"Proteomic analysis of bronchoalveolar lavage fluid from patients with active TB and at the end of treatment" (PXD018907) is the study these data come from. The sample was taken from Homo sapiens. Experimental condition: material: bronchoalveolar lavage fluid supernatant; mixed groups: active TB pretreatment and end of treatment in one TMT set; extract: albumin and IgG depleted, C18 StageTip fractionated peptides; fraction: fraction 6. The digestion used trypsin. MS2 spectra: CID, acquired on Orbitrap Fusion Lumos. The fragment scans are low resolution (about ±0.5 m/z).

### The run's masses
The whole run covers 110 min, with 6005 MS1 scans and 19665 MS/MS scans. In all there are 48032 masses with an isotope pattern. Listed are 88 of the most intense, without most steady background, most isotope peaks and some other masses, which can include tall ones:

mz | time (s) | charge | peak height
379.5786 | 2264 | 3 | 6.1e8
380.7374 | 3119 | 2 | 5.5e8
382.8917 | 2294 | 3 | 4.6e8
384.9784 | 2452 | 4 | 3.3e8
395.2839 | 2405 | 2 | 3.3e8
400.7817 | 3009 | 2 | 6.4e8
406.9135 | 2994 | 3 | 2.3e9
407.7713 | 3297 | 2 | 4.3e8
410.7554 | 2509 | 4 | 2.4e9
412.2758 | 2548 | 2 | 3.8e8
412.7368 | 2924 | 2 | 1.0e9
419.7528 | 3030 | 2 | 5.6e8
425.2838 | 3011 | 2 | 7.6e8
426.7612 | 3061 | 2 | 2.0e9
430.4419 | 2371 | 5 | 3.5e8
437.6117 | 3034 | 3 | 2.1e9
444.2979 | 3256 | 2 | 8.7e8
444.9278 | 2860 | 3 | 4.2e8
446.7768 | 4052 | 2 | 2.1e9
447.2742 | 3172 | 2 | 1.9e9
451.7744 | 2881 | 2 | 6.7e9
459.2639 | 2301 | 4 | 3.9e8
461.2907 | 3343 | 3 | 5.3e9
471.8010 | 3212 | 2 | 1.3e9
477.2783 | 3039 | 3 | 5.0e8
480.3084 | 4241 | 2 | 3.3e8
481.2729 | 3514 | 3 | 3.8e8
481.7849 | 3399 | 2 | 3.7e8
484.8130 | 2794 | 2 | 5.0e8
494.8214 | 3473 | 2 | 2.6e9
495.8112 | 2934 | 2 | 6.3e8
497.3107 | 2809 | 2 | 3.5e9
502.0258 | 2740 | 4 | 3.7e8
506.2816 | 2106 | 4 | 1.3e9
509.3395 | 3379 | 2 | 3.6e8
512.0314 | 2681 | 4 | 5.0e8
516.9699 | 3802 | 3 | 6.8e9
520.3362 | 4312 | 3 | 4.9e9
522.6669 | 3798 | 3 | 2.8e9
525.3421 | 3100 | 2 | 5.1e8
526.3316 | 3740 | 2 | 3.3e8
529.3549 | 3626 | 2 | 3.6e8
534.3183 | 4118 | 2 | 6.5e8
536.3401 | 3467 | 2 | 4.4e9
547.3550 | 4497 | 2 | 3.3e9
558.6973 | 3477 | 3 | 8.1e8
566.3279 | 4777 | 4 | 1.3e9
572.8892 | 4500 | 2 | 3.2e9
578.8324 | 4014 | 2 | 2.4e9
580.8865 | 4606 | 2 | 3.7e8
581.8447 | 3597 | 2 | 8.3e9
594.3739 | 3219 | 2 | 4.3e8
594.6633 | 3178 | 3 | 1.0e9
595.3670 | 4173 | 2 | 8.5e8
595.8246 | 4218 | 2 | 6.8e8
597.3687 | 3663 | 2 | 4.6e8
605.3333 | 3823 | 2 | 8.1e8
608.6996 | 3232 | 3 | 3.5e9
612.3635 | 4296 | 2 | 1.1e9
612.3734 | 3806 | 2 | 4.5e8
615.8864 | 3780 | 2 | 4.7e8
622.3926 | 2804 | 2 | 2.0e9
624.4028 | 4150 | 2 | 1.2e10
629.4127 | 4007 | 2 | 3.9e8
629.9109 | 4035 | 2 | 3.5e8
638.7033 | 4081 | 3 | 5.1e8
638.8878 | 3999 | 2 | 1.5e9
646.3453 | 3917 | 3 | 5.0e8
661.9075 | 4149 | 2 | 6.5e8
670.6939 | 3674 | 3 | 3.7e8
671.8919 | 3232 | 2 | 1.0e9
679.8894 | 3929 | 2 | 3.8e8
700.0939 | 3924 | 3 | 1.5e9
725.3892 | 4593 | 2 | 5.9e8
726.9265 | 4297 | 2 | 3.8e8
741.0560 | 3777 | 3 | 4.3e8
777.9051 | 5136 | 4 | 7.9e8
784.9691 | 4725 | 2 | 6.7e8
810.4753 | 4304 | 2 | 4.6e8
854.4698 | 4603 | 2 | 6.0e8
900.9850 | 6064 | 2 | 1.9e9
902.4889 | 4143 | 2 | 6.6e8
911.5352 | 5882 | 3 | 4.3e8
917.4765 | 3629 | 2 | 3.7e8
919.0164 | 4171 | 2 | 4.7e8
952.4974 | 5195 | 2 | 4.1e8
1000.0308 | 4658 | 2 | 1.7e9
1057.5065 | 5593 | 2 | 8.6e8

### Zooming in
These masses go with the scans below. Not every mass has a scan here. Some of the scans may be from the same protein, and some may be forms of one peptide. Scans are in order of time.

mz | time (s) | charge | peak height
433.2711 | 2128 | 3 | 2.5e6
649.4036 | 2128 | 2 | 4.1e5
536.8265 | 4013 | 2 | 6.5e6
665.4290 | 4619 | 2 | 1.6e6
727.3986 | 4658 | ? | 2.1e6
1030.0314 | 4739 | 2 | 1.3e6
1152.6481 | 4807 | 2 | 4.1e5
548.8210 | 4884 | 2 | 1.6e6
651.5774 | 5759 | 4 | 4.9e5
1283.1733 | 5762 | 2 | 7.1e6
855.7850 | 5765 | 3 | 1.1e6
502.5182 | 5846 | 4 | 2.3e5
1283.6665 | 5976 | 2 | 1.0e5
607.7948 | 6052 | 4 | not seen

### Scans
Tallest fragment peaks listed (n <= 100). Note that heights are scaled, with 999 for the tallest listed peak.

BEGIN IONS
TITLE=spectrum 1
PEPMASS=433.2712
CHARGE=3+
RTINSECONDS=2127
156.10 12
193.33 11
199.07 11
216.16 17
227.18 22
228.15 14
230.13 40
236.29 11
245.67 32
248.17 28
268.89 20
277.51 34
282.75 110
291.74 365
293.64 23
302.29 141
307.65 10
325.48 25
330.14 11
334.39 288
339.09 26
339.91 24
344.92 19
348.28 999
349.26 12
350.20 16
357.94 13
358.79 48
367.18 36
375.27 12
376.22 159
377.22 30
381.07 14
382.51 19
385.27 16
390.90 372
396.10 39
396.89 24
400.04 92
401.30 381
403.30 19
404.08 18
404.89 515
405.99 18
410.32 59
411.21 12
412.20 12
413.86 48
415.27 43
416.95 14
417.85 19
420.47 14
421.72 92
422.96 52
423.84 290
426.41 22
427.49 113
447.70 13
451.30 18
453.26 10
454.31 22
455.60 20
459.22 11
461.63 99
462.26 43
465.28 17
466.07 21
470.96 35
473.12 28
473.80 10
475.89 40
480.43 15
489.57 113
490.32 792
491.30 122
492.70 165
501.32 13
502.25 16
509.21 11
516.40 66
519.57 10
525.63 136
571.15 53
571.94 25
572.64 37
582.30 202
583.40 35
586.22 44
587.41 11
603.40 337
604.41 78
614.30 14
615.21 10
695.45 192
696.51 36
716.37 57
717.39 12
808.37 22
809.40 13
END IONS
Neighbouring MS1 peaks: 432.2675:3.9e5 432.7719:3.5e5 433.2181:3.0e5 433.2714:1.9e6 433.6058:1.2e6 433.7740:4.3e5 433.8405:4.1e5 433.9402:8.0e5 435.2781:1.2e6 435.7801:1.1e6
Match: [TMT6plex]-HSQIINK[TMT6plex] [secure, 99%]
Ion assignments: {"376.22": "y1", "490.32": "y2", "245.67": "y2²⁺", "603.40": "y3", "302.29": "y3²⁺", "358.79": "y4²⁺", "367.18": "b1", "454.31": "b2", "582.30": "b3", "291.74": "b3²⁺", "695.45": "b4", "348.28": "b4²⁺", "404.89": "b5²⁺", "461.63": "b6²⁺", "427.49": "parent-H2O³⁺", "377.22": "y1 M+1", "491.30": "y2 M+1", "583.40": "b3 M+1", "604.41": "y3 M+1", "696.51": "b4 M+1"}

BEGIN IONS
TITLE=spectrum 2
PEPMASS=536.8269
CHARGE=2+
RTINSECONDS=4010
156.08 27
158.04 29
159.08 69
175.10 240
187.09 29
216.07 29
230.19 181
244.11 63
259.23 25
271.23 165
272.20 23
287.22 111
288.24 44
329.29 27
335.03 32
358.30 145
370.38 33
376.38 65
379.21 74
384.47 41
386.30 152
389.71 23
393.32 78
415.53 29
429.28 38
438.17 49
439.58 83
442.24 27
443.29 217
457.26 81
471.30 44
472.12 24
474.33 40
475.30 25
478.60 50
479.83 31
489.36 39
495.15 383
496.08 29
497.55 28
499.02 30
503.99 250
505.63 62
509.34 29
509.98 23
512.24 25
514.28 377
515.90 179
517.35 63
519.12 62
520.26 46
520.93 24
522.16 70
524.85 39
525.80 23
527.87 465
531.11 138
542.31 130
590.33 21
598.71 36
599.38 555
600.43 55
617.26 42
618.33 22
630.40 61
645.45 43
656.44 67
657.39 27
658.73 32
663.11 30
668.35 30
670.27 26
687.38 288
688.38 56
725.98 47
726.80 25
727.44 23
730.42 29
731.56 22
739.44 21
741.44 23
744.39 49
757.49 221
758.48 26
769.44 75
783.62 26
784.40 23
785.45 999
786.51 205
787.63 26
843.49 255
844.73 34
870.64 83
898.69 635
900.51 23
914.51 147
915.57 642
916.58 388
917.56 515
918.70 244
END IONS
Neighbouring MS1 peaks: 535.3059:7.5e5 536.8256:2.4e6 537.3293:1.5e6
Match: [TMT6plex]-GVGVGWIR [secure, 99%]
Ion assignments: {"175.10": "y1", "288.24": "y2", "474.33": "y3", "630.40": "y5", "687.38": "y6", "786.51": "y7", "287.22": "b1", "386.30": "b2", "443.29": "b3", "542.31": "b4", "599.38": "b5", "785.45": "b6", "898.69": "b7", "271.23": "y2-NH3", "457.26": "y3-NH3", "769.44": "y7-NH3", "259.23": "a1", "358.30": "a2", "757.49": "a6", "527.87": "parent-H2O²⁺", "159.08": "immonium W", "600.43": "b5 M+1", "688.38": "y6 M+1", "787.63": "y7 M+1"}

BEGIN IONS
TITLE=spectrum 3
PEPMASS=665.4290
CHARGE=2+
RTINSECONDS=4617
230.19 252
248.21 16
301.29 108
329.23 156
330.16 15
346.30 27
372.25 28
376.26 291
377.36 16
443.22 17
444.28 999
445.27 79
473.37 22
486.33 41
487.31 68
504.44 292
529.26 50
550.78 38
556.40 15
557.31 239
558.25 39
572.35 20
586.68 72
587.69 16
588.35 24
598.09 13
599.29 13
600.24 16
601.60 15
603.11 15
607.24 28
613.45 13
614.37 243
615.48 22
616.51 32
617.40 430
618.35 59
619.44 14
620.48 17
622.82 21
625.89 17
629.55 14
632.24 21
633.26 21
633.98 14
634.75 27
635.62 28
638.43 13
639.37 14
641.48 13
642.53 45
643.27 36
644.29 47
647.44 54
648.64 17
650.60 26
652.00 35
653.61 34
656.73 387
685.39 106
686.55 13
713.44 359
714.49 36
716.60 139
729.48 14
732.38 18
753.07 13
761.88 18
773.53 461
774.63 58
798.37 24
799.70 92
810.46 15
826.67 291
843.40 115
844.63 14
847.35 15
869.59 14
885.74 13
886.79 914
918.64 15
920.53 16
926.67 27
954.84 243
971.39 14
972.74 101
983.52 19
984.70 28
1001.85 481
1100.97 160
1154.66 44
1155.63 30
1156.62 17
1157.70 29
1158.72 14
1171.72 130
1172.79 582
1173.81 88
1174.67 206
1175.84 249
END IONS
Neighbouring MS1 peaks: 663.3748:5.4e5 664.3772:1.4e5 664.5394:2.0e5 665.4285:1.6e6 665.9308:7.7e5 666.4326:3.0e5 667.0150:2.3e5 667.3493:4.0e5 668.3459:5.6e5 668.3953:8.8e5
Match: [TMT6plex]-VDLGVLQK[TMT6plex] [secure, 99%]
Ion assignments: {"376.26": "y1", "504.44": "y2", "617.40": "y3", "716.60": "y4", "773.53": "y5", "886.79": "y6", "1001.85": "y7", "329.23": "b1", "444.28": "b2", "557.31": "b3", "614.37": "b4", "713.44": "b5", "826.67": "b6", "486.33": "y2-H2O", "487.31": "y2-NH3", "984.70": "y7-NH3", "301.29": "a1", "926.67": "a7", "656.73": "parent-H2O²⁺", "377.36": "y1 M+1", "445.27": "b2 M+1", "558.25": "b3 M+1", "615.48": "b4 M+1", "618.35": "y3 M+1", "714.49": "b5 M+1", "774.63": "y5 M+1"}

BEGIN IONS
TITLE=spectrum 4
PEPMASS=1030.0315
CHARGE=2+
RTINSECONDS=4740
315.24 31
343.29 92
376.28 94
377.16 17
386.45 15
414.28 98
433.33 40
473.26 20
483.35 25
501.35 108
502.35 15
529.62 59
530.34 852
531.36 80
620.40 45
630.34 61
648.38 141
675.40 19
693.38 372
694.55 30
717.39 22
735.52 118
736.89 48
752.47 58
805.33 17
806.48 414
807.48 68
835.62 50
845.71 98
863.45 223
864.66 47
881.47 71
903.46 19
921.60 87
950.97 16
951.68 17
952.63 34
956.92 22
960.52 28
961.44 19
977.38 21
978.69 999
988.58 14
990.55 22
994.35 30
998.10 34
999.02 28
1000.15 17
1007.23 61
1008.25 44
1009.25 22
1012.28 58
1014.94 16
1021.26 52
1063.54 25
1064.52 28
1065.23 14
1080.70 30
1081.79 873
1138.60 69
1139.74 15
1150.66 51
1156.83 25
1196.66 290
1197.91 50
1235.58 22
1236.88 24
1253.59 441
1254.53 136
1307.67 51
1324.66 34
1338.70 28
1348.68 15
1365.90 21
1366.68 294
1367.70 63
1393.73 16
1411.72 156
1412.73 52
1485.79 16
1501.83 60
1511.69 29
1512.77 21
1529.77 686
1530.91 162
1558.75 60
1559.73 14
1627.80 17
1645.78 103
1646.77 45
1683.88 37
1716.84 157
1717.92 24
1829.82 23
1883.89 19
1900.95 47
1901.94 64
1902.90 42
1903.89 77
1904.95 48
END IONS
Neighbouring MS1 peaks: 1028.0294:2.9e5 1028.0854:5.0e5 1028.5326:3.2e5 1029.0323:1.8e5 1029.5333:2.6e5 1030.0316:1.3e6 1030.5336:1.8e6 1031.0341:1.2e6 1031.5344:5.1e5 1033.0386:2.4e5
Match: [TMT6plex]-IASFSQN[Deamidated]C[Carbamidomethyl]DIYPGK[TMT6plex] [secure, 99%]
Ion assignments: {"376.28": "y1", "433.33": "y2", "530.34": "y3", "693.38": "y4", "806.48": "y5", "921.60": "y6", "1081.79": "y7", "1196.66": "y8", "1324.66": "y9", "1411.72": "y10", "1558.75": "y11", "1645.78": "y12", "1716.84": "y13", "343.29": "b1", "414.28": "b2", "501.35": "b3", "648.38": "b4", "735.52": "b5", "863.45": "b6", "978.69": "b7", "1138.60": "b8", "1253.59": "b9", "1366.68": "b10", "1529.77": "b11", "1683.88": "b13", "675.40": "y4-H2O", "1063.54": "y7-H2O", "1064.52": "y7-NH3", "1307.67": "y9-NH3", "1393.73": "y10-H2O", "1627.80": "y12-H2O", "483.35": "b3-H2O", "630.34": "b4-H2O", "717.39": "b5-H2O", "960.52": "b7-H2O", "1235.58": "b9-H2O", "1348.68": "b10-H2O", "1511.69": "b11-H2O", "315.24": "a1", "620.40": "a4", "835.62": "a6", "1338.70": "a10", "1501.83": "a11", "377.16": "y1 M+1", "502.35": "b3 M+1", "531.36": "y3 M+1", "694.55": "y4 M+1", "807.48": "y5 M+1", "1139.74": "b8 M+1", "1254.53": "b9 M+1", "1367.70": "b10 M+1", "1412.73": "y10 M+1", "1530.91": "b11 M+1", "1559.73": "y11 M+1", "1646.77": "y12 M+1", "1717.92": "y13 M+1"}

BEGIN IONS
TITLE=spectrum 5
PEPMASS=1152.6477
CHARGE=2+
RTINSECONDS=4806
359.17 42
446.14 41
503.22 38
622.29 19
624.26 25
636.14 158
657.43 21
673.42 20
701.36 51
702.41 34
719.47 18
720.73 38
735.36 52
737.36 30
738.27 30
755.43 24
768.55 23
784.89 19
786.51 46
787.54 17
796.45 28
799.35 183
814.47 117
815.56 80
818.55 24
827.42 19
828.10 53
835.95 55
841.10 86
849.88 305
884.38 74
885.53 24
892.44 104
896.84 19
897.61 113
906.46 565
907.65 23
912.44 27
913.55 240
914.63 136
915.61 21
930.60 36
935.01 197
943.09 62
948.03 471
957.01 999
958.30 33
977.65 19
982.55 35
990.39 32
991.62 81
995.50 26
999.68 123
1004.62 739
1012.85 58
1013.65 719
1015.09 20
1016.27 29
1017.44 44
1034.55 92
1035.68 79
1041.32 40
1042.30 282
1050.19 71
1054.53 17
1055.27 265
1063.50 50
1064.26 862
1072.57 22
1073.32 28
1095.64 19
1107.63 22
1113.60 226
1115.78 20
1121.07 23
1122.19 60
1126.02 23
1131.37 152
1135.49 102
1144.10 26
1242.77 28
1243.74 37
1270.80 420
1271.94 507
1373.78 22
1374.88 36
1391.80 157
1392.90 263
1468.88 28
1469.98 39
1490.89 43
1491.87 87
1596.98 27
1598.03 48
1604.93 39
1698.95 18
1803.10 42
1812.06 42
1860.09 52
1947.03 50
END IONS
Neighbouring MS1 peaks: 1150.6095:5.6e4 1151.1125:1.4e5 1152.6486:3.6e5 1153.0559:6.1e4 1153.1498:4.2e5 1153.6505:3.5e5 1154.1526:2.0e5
Match: [TMT6plex]-ESGPTLVK[TMT6plex]PTQTLTLTC[Carbamidomethyl] [secure, 99%]
Ion assignments: {"1034.55": "y9", "1391.80": "y10", "1490.89": "y11", "359.17": "b1", "446.14": "b2", "503.22": "b3", "701.36": "b5", "814.47": "b6", "913.55": "b7", "1270.80": "b8", "636.14": "b8²⁺", "1468.88": "b10", "1596.98": "b11", "799.35": "b11²⁺", "849.88": "b12²⁺", "906.46": "b13²⁺", "957.01": "b14²⁺", "818.55": "y7-H2O", "1017.44": "y9-NH3", "1373.78": "y10-H2O", "1374.88": "y10-NH3", "892.44": "y14-H2O²⁺", "796.45": "b6-H2O", "673.42": "a5", "786.51": "a6", "1242.77": "a8", "914.63": "b7 M+1"}

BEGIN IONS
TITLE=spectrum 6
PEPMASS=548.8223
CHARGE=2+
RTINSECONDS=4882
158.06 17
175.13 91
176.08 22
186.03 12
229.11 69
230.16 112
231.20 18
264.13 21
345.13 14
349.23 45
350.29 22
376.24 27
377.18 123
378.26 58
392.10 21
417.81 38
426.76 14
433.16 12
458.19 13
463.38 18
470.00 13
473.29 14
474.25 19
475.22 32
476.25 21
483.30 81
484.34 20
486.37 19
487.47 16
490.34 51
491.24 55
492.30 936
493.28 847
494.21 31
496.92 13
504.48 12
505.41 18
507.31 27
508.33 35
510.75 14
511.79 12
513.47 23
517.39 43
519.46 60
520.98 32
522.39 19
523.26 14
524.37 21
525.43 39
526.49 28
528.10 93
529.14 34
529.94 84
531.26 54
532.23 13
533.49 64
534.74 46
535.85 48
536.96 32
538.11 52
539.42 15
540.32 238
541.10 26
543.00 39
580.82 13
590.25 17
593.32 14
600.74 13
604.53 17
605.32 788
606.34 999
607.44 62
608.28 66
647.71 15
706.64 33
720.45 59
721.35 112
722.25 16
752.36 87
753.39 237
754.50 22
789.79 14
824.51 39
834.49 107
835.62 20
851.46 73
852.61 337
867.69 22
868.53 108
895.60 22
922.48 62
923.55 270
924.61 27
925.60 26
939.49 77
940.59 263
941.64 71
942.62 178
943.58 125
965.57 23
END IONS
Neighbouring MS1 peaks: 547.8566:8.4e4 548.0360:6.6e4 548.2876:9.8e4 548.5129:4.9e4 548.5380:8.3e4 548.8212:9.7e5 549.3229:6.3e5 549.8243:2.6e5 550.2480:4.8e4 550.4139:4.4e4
Match: [TMT6plex]-FIDFVAR [secure, 99%]
Ion assignments: {"175.13": "y1", "492.30": "y4", "720.45": "y6", "377.18": "b1", "490.34": "b2", "605.32": "b3", "752.36": "b4", "851.46": "b5", "922.48": "b6", "229.11": "y2-NH3", "475.22": "y4-NH3", "349.23": "a1"}

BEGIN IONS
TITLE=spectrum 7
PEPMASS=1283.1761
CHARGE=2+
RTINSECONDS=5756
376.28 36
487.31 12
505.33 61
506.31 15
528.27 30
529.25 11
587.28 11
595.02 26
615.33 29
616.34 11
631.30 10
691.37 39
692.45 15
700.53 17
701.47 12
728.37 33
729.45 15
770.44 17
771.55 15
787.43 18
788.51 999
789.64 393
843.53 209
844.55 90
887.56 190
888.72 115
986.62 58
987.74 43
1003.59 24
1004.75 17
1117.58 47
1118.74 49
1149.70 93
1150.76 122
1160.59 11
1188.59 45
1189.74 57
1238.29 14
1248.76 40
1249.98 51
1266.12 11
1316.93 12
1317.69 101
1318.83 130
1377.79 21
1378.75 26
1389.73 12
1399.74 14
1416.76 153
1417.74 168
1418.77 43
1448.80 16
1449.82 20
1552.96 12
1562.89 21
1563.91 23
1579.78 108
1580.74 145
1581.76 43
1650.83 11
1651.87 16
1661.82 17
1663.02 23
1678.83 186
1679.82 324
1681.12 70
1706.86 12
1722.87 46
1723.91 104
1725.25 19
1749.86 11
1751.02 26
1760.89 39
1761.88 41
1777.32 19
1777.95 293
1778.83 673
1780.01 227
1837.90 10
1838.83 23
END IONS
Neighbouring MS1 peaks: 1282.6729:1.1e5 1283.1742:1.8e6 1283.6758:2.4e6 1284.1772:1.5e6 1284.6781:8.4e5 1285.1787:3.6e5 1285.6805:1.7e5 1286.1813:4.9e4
Match: [TMT6plex]-LGQSLDC[Carbamidomethyl]NAEVYVVPWEK[TMT6plex] [secure, 99%]
Ion assignments: {"376.28": "y1", "505.33": "y2", "691.37": "y3", "788.51": "y4", "887.56": "y5", "1149.70": "y7", "1248.76": "y8", "1377.79": "y9", "1562.89": "y11", "1722.87": "y12", "528.27": "b3", "615.33": "b4", "728.37": "b5", "843.53": "b6", "1003.59": "b7", "1117.58": "b8", "1188.59": "b9", "1317.69": "b10", "1416.76": "b11", "1579.78": "b12", "1678.83": "b13", "1777.95": "b14", "1760.89": "b14-NH3", "506.31": "y2 M+1", "529.25": "b3 M+1", "616.34": "b4 M+1", "692.45": "y3 M+1", "729.45": "b5 M+1", "789.64": "y4 M+1", "844.55": "b6 M+1", "888.72": "y5 M+1", "1004.75": "b7 M+1", "1417.74": "b11 M+1", "1563.91": "y11 M+1", "1761.88": "b14-NH3 M+1"}

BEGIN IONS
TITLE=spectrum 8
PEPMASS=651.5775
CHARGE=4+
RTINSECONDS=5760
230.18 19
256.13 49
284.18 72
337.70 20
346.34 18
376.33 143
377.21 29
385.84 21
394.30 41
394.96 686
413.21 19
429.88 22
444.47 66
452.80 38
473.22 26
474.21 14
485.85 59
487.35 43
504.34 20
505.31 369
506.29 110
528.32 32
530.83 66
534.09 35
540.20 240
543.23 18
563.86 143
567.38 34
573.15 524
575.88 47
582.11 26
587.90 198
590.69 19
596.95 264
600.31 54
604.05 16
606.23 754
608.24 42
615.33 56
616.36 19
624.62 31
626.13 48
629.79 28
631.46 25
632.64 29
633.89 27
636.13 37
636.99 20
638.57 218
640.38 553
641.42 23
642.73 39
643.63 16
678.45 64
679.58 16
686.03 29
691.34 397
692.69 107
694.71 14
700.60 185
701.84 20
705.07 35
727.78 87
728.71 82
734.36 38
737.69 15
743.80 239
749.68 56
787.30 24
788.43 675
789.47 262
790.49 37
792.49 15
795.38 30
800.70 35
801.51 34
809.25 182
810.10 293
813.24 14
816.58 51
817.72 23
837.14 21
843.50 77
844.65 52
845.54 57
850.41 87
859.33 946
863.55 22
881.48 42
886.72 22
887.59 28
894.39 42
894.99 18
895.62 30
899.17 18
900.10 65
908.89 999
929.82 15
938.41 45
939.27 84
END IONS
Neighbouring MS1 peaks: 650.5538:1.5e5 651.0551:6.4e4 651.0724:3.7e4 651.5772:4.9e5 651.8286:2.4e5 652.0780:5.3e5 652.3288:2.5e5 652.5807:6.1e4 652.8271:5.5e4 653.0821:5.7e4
Compared with scan 7, the neutral mass is about 37.94 Da heavier. Recurring here: scan 7's b3, b4, b6, y1, y2, y3, y4 and y5.
Match: [TMT6plex]-LGQSLDC[Carbamidomethyl]NAEVYVVPWEK[TMT6plex] with a calcium ion in place of two protons (+37.947 Da) (unlocalised) [probable, 90%]
Ion assignments: {"376.33": "y1", "505.31": "y2", "691.34": "y3", "788.43": "y4", "394.96": "y4²⁺", "887.59": "y5", "743.80": "y10²⁺", "528.32": "b3", "615.33": "b4", "843.50": "b6", "727.78": "b11²⁺", "809.25": "b12²⁺", "859.33": "b13²⁺", "908.89": "b14²⁺", "377.21": "y1 M+1", "506.29": "y2 M+1", "616.36": "b4 M+1", "789.47": "y4 M+1", "844.65": "b6 M+1"}

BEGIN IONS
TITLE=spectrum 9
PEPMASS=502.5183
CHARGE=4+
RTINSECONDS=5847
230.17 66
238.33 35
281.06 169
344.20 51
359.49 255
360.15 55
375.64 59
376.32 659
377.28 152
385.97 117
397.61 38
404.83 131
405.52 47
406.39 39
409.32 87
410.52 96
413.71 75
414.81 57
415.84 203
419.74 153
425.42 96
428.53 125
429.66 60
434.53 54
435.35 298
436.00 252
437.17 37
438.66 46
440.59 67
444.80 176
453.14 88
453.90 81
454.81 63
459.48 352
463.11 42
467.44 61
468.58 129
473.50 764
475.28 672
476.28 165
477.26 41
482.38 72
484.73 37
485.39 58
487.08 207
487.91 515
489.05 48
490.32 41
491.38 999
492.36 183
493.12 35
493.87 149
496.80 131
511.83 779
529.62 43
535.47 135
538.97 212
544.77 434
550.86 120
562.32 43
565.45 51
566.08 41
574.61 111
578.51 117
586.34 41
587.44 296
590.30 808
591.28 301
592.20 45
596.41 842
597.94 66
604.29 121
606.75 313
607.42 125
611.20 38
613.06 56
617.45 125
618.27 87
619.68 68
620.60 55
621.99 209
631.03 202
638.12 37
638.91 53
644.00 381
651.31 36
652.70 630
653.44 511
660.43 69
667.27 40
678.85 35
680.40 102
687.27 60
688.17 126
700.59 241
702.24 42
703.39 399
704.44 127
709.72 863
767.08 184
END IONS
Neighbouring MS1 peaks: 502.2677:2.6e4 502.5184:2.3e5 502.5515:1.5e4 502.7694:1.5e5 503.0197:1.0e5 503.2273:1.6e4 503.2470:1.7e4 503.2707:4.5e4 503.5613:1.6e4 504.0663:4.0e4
Match: [TMT6plex]-GGFVLLDGETFEVK[TMT6plex] with a calcium ion in place of two protons (+37.947 Da); the site is not settled [probable, 90%]
Ion assignments: {"376.32": "y1", "475.28": "y2", "604.29": "y3", "596.41": "y8²⁺", "652.70": "y9²⁺", "709.72": "y10²⁺", "344.20": "b2", "590.30": "b4", "703.39": "b5", "578.51": "b9²⁺", "767.08": "b12²⁺", "586.34": "y3-H2O", "491.38": "b3 or y6²⁺", "377.28": "y1 M+1", "476.28": "y2 M+1", "591.28": "b4 M+1", "704.44": "b5 M+1"}

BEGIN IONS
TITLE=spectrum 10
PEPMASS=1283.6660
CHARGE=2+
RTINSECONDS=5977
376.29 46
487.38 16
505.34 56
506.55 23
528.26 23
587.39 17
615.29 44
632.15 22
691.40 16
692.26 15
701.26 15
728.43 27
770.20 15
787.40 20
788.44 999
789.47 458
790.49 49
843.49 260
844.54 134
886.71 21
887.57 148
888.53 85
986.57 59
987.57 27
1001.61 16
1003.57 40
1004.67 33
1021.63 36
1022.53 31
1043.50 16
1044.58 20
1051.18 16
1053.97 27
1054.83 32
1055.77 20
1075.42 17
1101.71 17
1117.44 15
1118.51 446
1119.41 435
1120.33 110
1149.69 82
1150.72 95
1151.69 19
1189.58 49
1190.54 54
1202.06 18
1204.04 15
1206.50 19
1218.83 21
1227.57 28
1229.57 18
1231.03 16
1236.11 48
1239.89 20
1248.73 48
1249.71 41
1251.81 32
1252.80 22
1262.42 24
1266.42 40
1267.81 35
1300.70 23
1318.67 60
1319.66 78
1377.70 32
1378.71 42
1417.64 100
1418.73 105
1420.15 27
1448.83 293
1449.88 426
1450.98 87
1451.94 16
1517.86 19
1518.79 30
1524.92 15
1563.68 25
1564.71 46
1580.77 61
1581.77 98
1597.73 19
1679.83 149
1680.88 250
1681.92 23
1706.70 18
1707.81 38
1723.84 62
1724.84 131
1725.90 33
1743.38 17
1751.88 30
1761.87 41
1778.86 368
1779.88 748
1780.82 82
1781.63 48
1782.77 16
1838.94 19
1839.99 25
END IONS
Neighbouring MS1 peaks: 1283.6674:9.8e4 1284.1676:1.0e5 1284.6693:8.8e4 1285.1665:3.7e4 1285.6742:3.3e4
Compared with scan 7, the neutral mass is about 0.98 Da heavier. The peaks in common include scan 7's y1, y2, y3, y4, y5, y7, y8 and y9.
Match: [TMT6plex]-LGQSLDC[Carbamidomethyl]N[Deamidated]AEVYVVPWEK[TMT6plex] [secure, 99%]
Ion assignments: {"376.29": "y1", "505.34": "y2", "691.40": "y3", "788.44": "y4", "887.57": "y5", "1149.69": "y7", "1248.73": "y8", "1377.70": "y9", "1448.83": "y10", "1723.84": "y12", "528.26": "b3", "615.29": "b4", "728.43": "b5", "843.49": "b6", "1003.57": "b7", "1118.51": "b8", "1189.58": "b9", "1318.67": "b10", "1417.64": "b11", "1580.77": "b12", "1679.83": "b13", "1778.86": "b14", "1300.70": "b10-H2O", "1563.68": "b12-NH3", "1761.87": "b14-NH3", "789.47": "y4 M+1", "844.54": "b6 M+1", "888.53": "y5 M+1", "1249.71": "y8 M+1", "1418.73": "b11 M+1"}

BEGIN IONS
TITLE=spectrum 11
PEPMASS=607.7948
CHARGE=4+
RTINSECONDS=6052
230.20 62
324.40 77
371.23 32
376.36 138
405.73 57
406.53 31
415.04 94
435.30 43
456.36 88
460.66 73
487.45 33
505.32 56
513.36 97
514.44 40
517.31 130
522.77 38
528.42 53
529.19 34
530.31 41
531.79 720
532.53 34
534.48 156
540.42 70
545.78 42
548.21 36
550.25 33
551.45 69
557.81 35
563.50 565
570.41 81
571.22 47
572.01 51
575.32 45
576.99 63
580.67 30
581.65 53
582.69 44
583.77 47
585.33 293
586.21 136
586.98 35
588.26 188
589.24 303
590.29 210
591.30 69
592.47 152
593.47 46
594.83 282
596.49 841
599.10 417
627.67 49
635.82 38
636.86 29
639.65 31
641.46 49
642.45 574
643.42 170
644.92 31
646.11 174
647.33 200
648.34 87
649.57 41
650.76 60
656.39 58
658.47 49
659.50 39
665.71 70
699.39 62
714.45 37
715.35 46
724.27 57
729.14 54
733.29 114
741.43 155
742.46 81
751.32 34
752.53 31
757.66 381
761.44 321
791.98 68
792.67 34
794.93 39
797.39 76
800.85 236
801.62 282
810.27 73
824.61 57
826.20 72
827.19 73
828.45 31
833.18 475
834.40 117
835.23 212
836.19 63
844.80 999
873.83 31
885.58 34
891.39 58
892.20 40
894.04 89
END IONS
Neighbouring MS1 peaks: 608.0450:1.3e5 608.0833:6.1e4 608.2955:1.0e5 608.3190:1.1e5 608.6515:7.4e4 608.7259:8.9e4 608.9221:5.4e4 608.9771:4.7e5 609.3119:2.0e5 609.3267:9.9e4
Match: [TMT6plex]-LIGEVSSGSGETFSYPDFLR with a calcium ion in place of two protons (+37.947 Da) (unlocalised) [probable, 90%]
Ion assignments: {"435.30": "y3", "550.25": "y4", "647.33": "y5", "844.80": "y15²⁺", "894.04": "y16²⁺", "456.36": "b2", "513.36": "b3", "741.43": "b5", "828.45": "b6", "642.45": "b4 or b11²⁺", "757.66": "y13²⁺ or b13-H2O²⁺", "800.85": "y14²⁺ or b14-H2O²⁺", "514.44": "b3 M+1", "648.34": "y5 M+1", "742.46": "b5 M+1"}

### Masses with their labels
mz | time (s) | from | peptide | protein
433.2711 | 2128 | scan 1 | [TMT6plex]-HSQIINK[TMT6plex] | BPIFA2
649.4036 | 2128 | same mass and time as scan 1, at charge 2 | [TMT6plex]-HSQIINK[TMT6plex] | BPIFA2
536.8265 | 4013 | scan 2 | [TMT6plex]-GVGVGWIR | IGHV2-5
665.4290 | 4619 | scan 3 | [TMT6plex]-VDLGVLQK[TMT6plex] | BPIFA2
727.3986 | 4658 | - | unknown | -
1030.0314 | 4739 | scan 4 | [TMT6plex]-IASFSQN[Deamidated]C[Carbamidomethyl]DIYPGK[TMT6plex] | KNG1
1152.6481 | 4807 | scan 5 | [TMT6plex]-ESGPTLVK[TMT6plex]PTQTLTLTC[Carbamidomethyl] | IGHV2-5
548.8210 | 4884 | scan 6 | [TMT6plex]-FIDFVAR | KNG1
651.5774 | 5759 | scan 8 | [TMT6plex]-LGQSLDC[Carbamidomethyl]NAEVYVVPWEK[TMT6plex] + a calcium ion in place of two protons (+37.947 Da) (site open) | KNG1
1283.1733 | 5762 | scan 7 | [TMT6plex]-LGQSLDC[Carbamidomethyl]NAEVYVVPWEK[TMT6plex] | KNG1
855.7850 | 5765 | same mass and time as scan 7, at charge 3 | [TMT6plex]-LGQSLDC[Carbamidomethyl]NAEVYVVPWEK[TMT6plex] | KNG1
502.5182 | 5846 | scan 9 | [TMT6plex]-GGFVLLDGETFEVK[TMT6plex] and a calcium ion in place of two protons (+37.947 Da), position not fixed by the fragments | SELENBP1
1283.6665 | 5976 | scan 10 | [TMT6plex]-LGQSLDC[Carbamidomethyl]N[Deamidated]AEVYVVPWEK[TMT6plex] | KNG1
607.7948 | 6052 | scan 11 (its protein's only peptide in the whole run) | [TMT6plex]-LIGEVSSGSGETFSYPDFLR with a calcium ion in place of two protons (+37.947 Da) (unlocalised) | AIF1 (rests on one peptide)

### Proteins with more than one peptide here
- Scans 1 and 3: 2 peptides of BPI fold-containing family A member 2 (BPIFA2, Q96DR5). These scans cover residues 60-67 and 189-195 of its 249 residues.
- Scans 2 and 5: 2 peptides of Immunoglobulin heavy variable 2-5 (IGHV2-5, P01817). These scans cover residues 25-41 and 52-59 of its 119 residues.
- Scans 4, 6, 7, 8 and 10: 3 peptides of Kininogen-1 (KNG1, P01042). These scans cover residues 241-254, 318-324 and 345-362 of its 644 residues.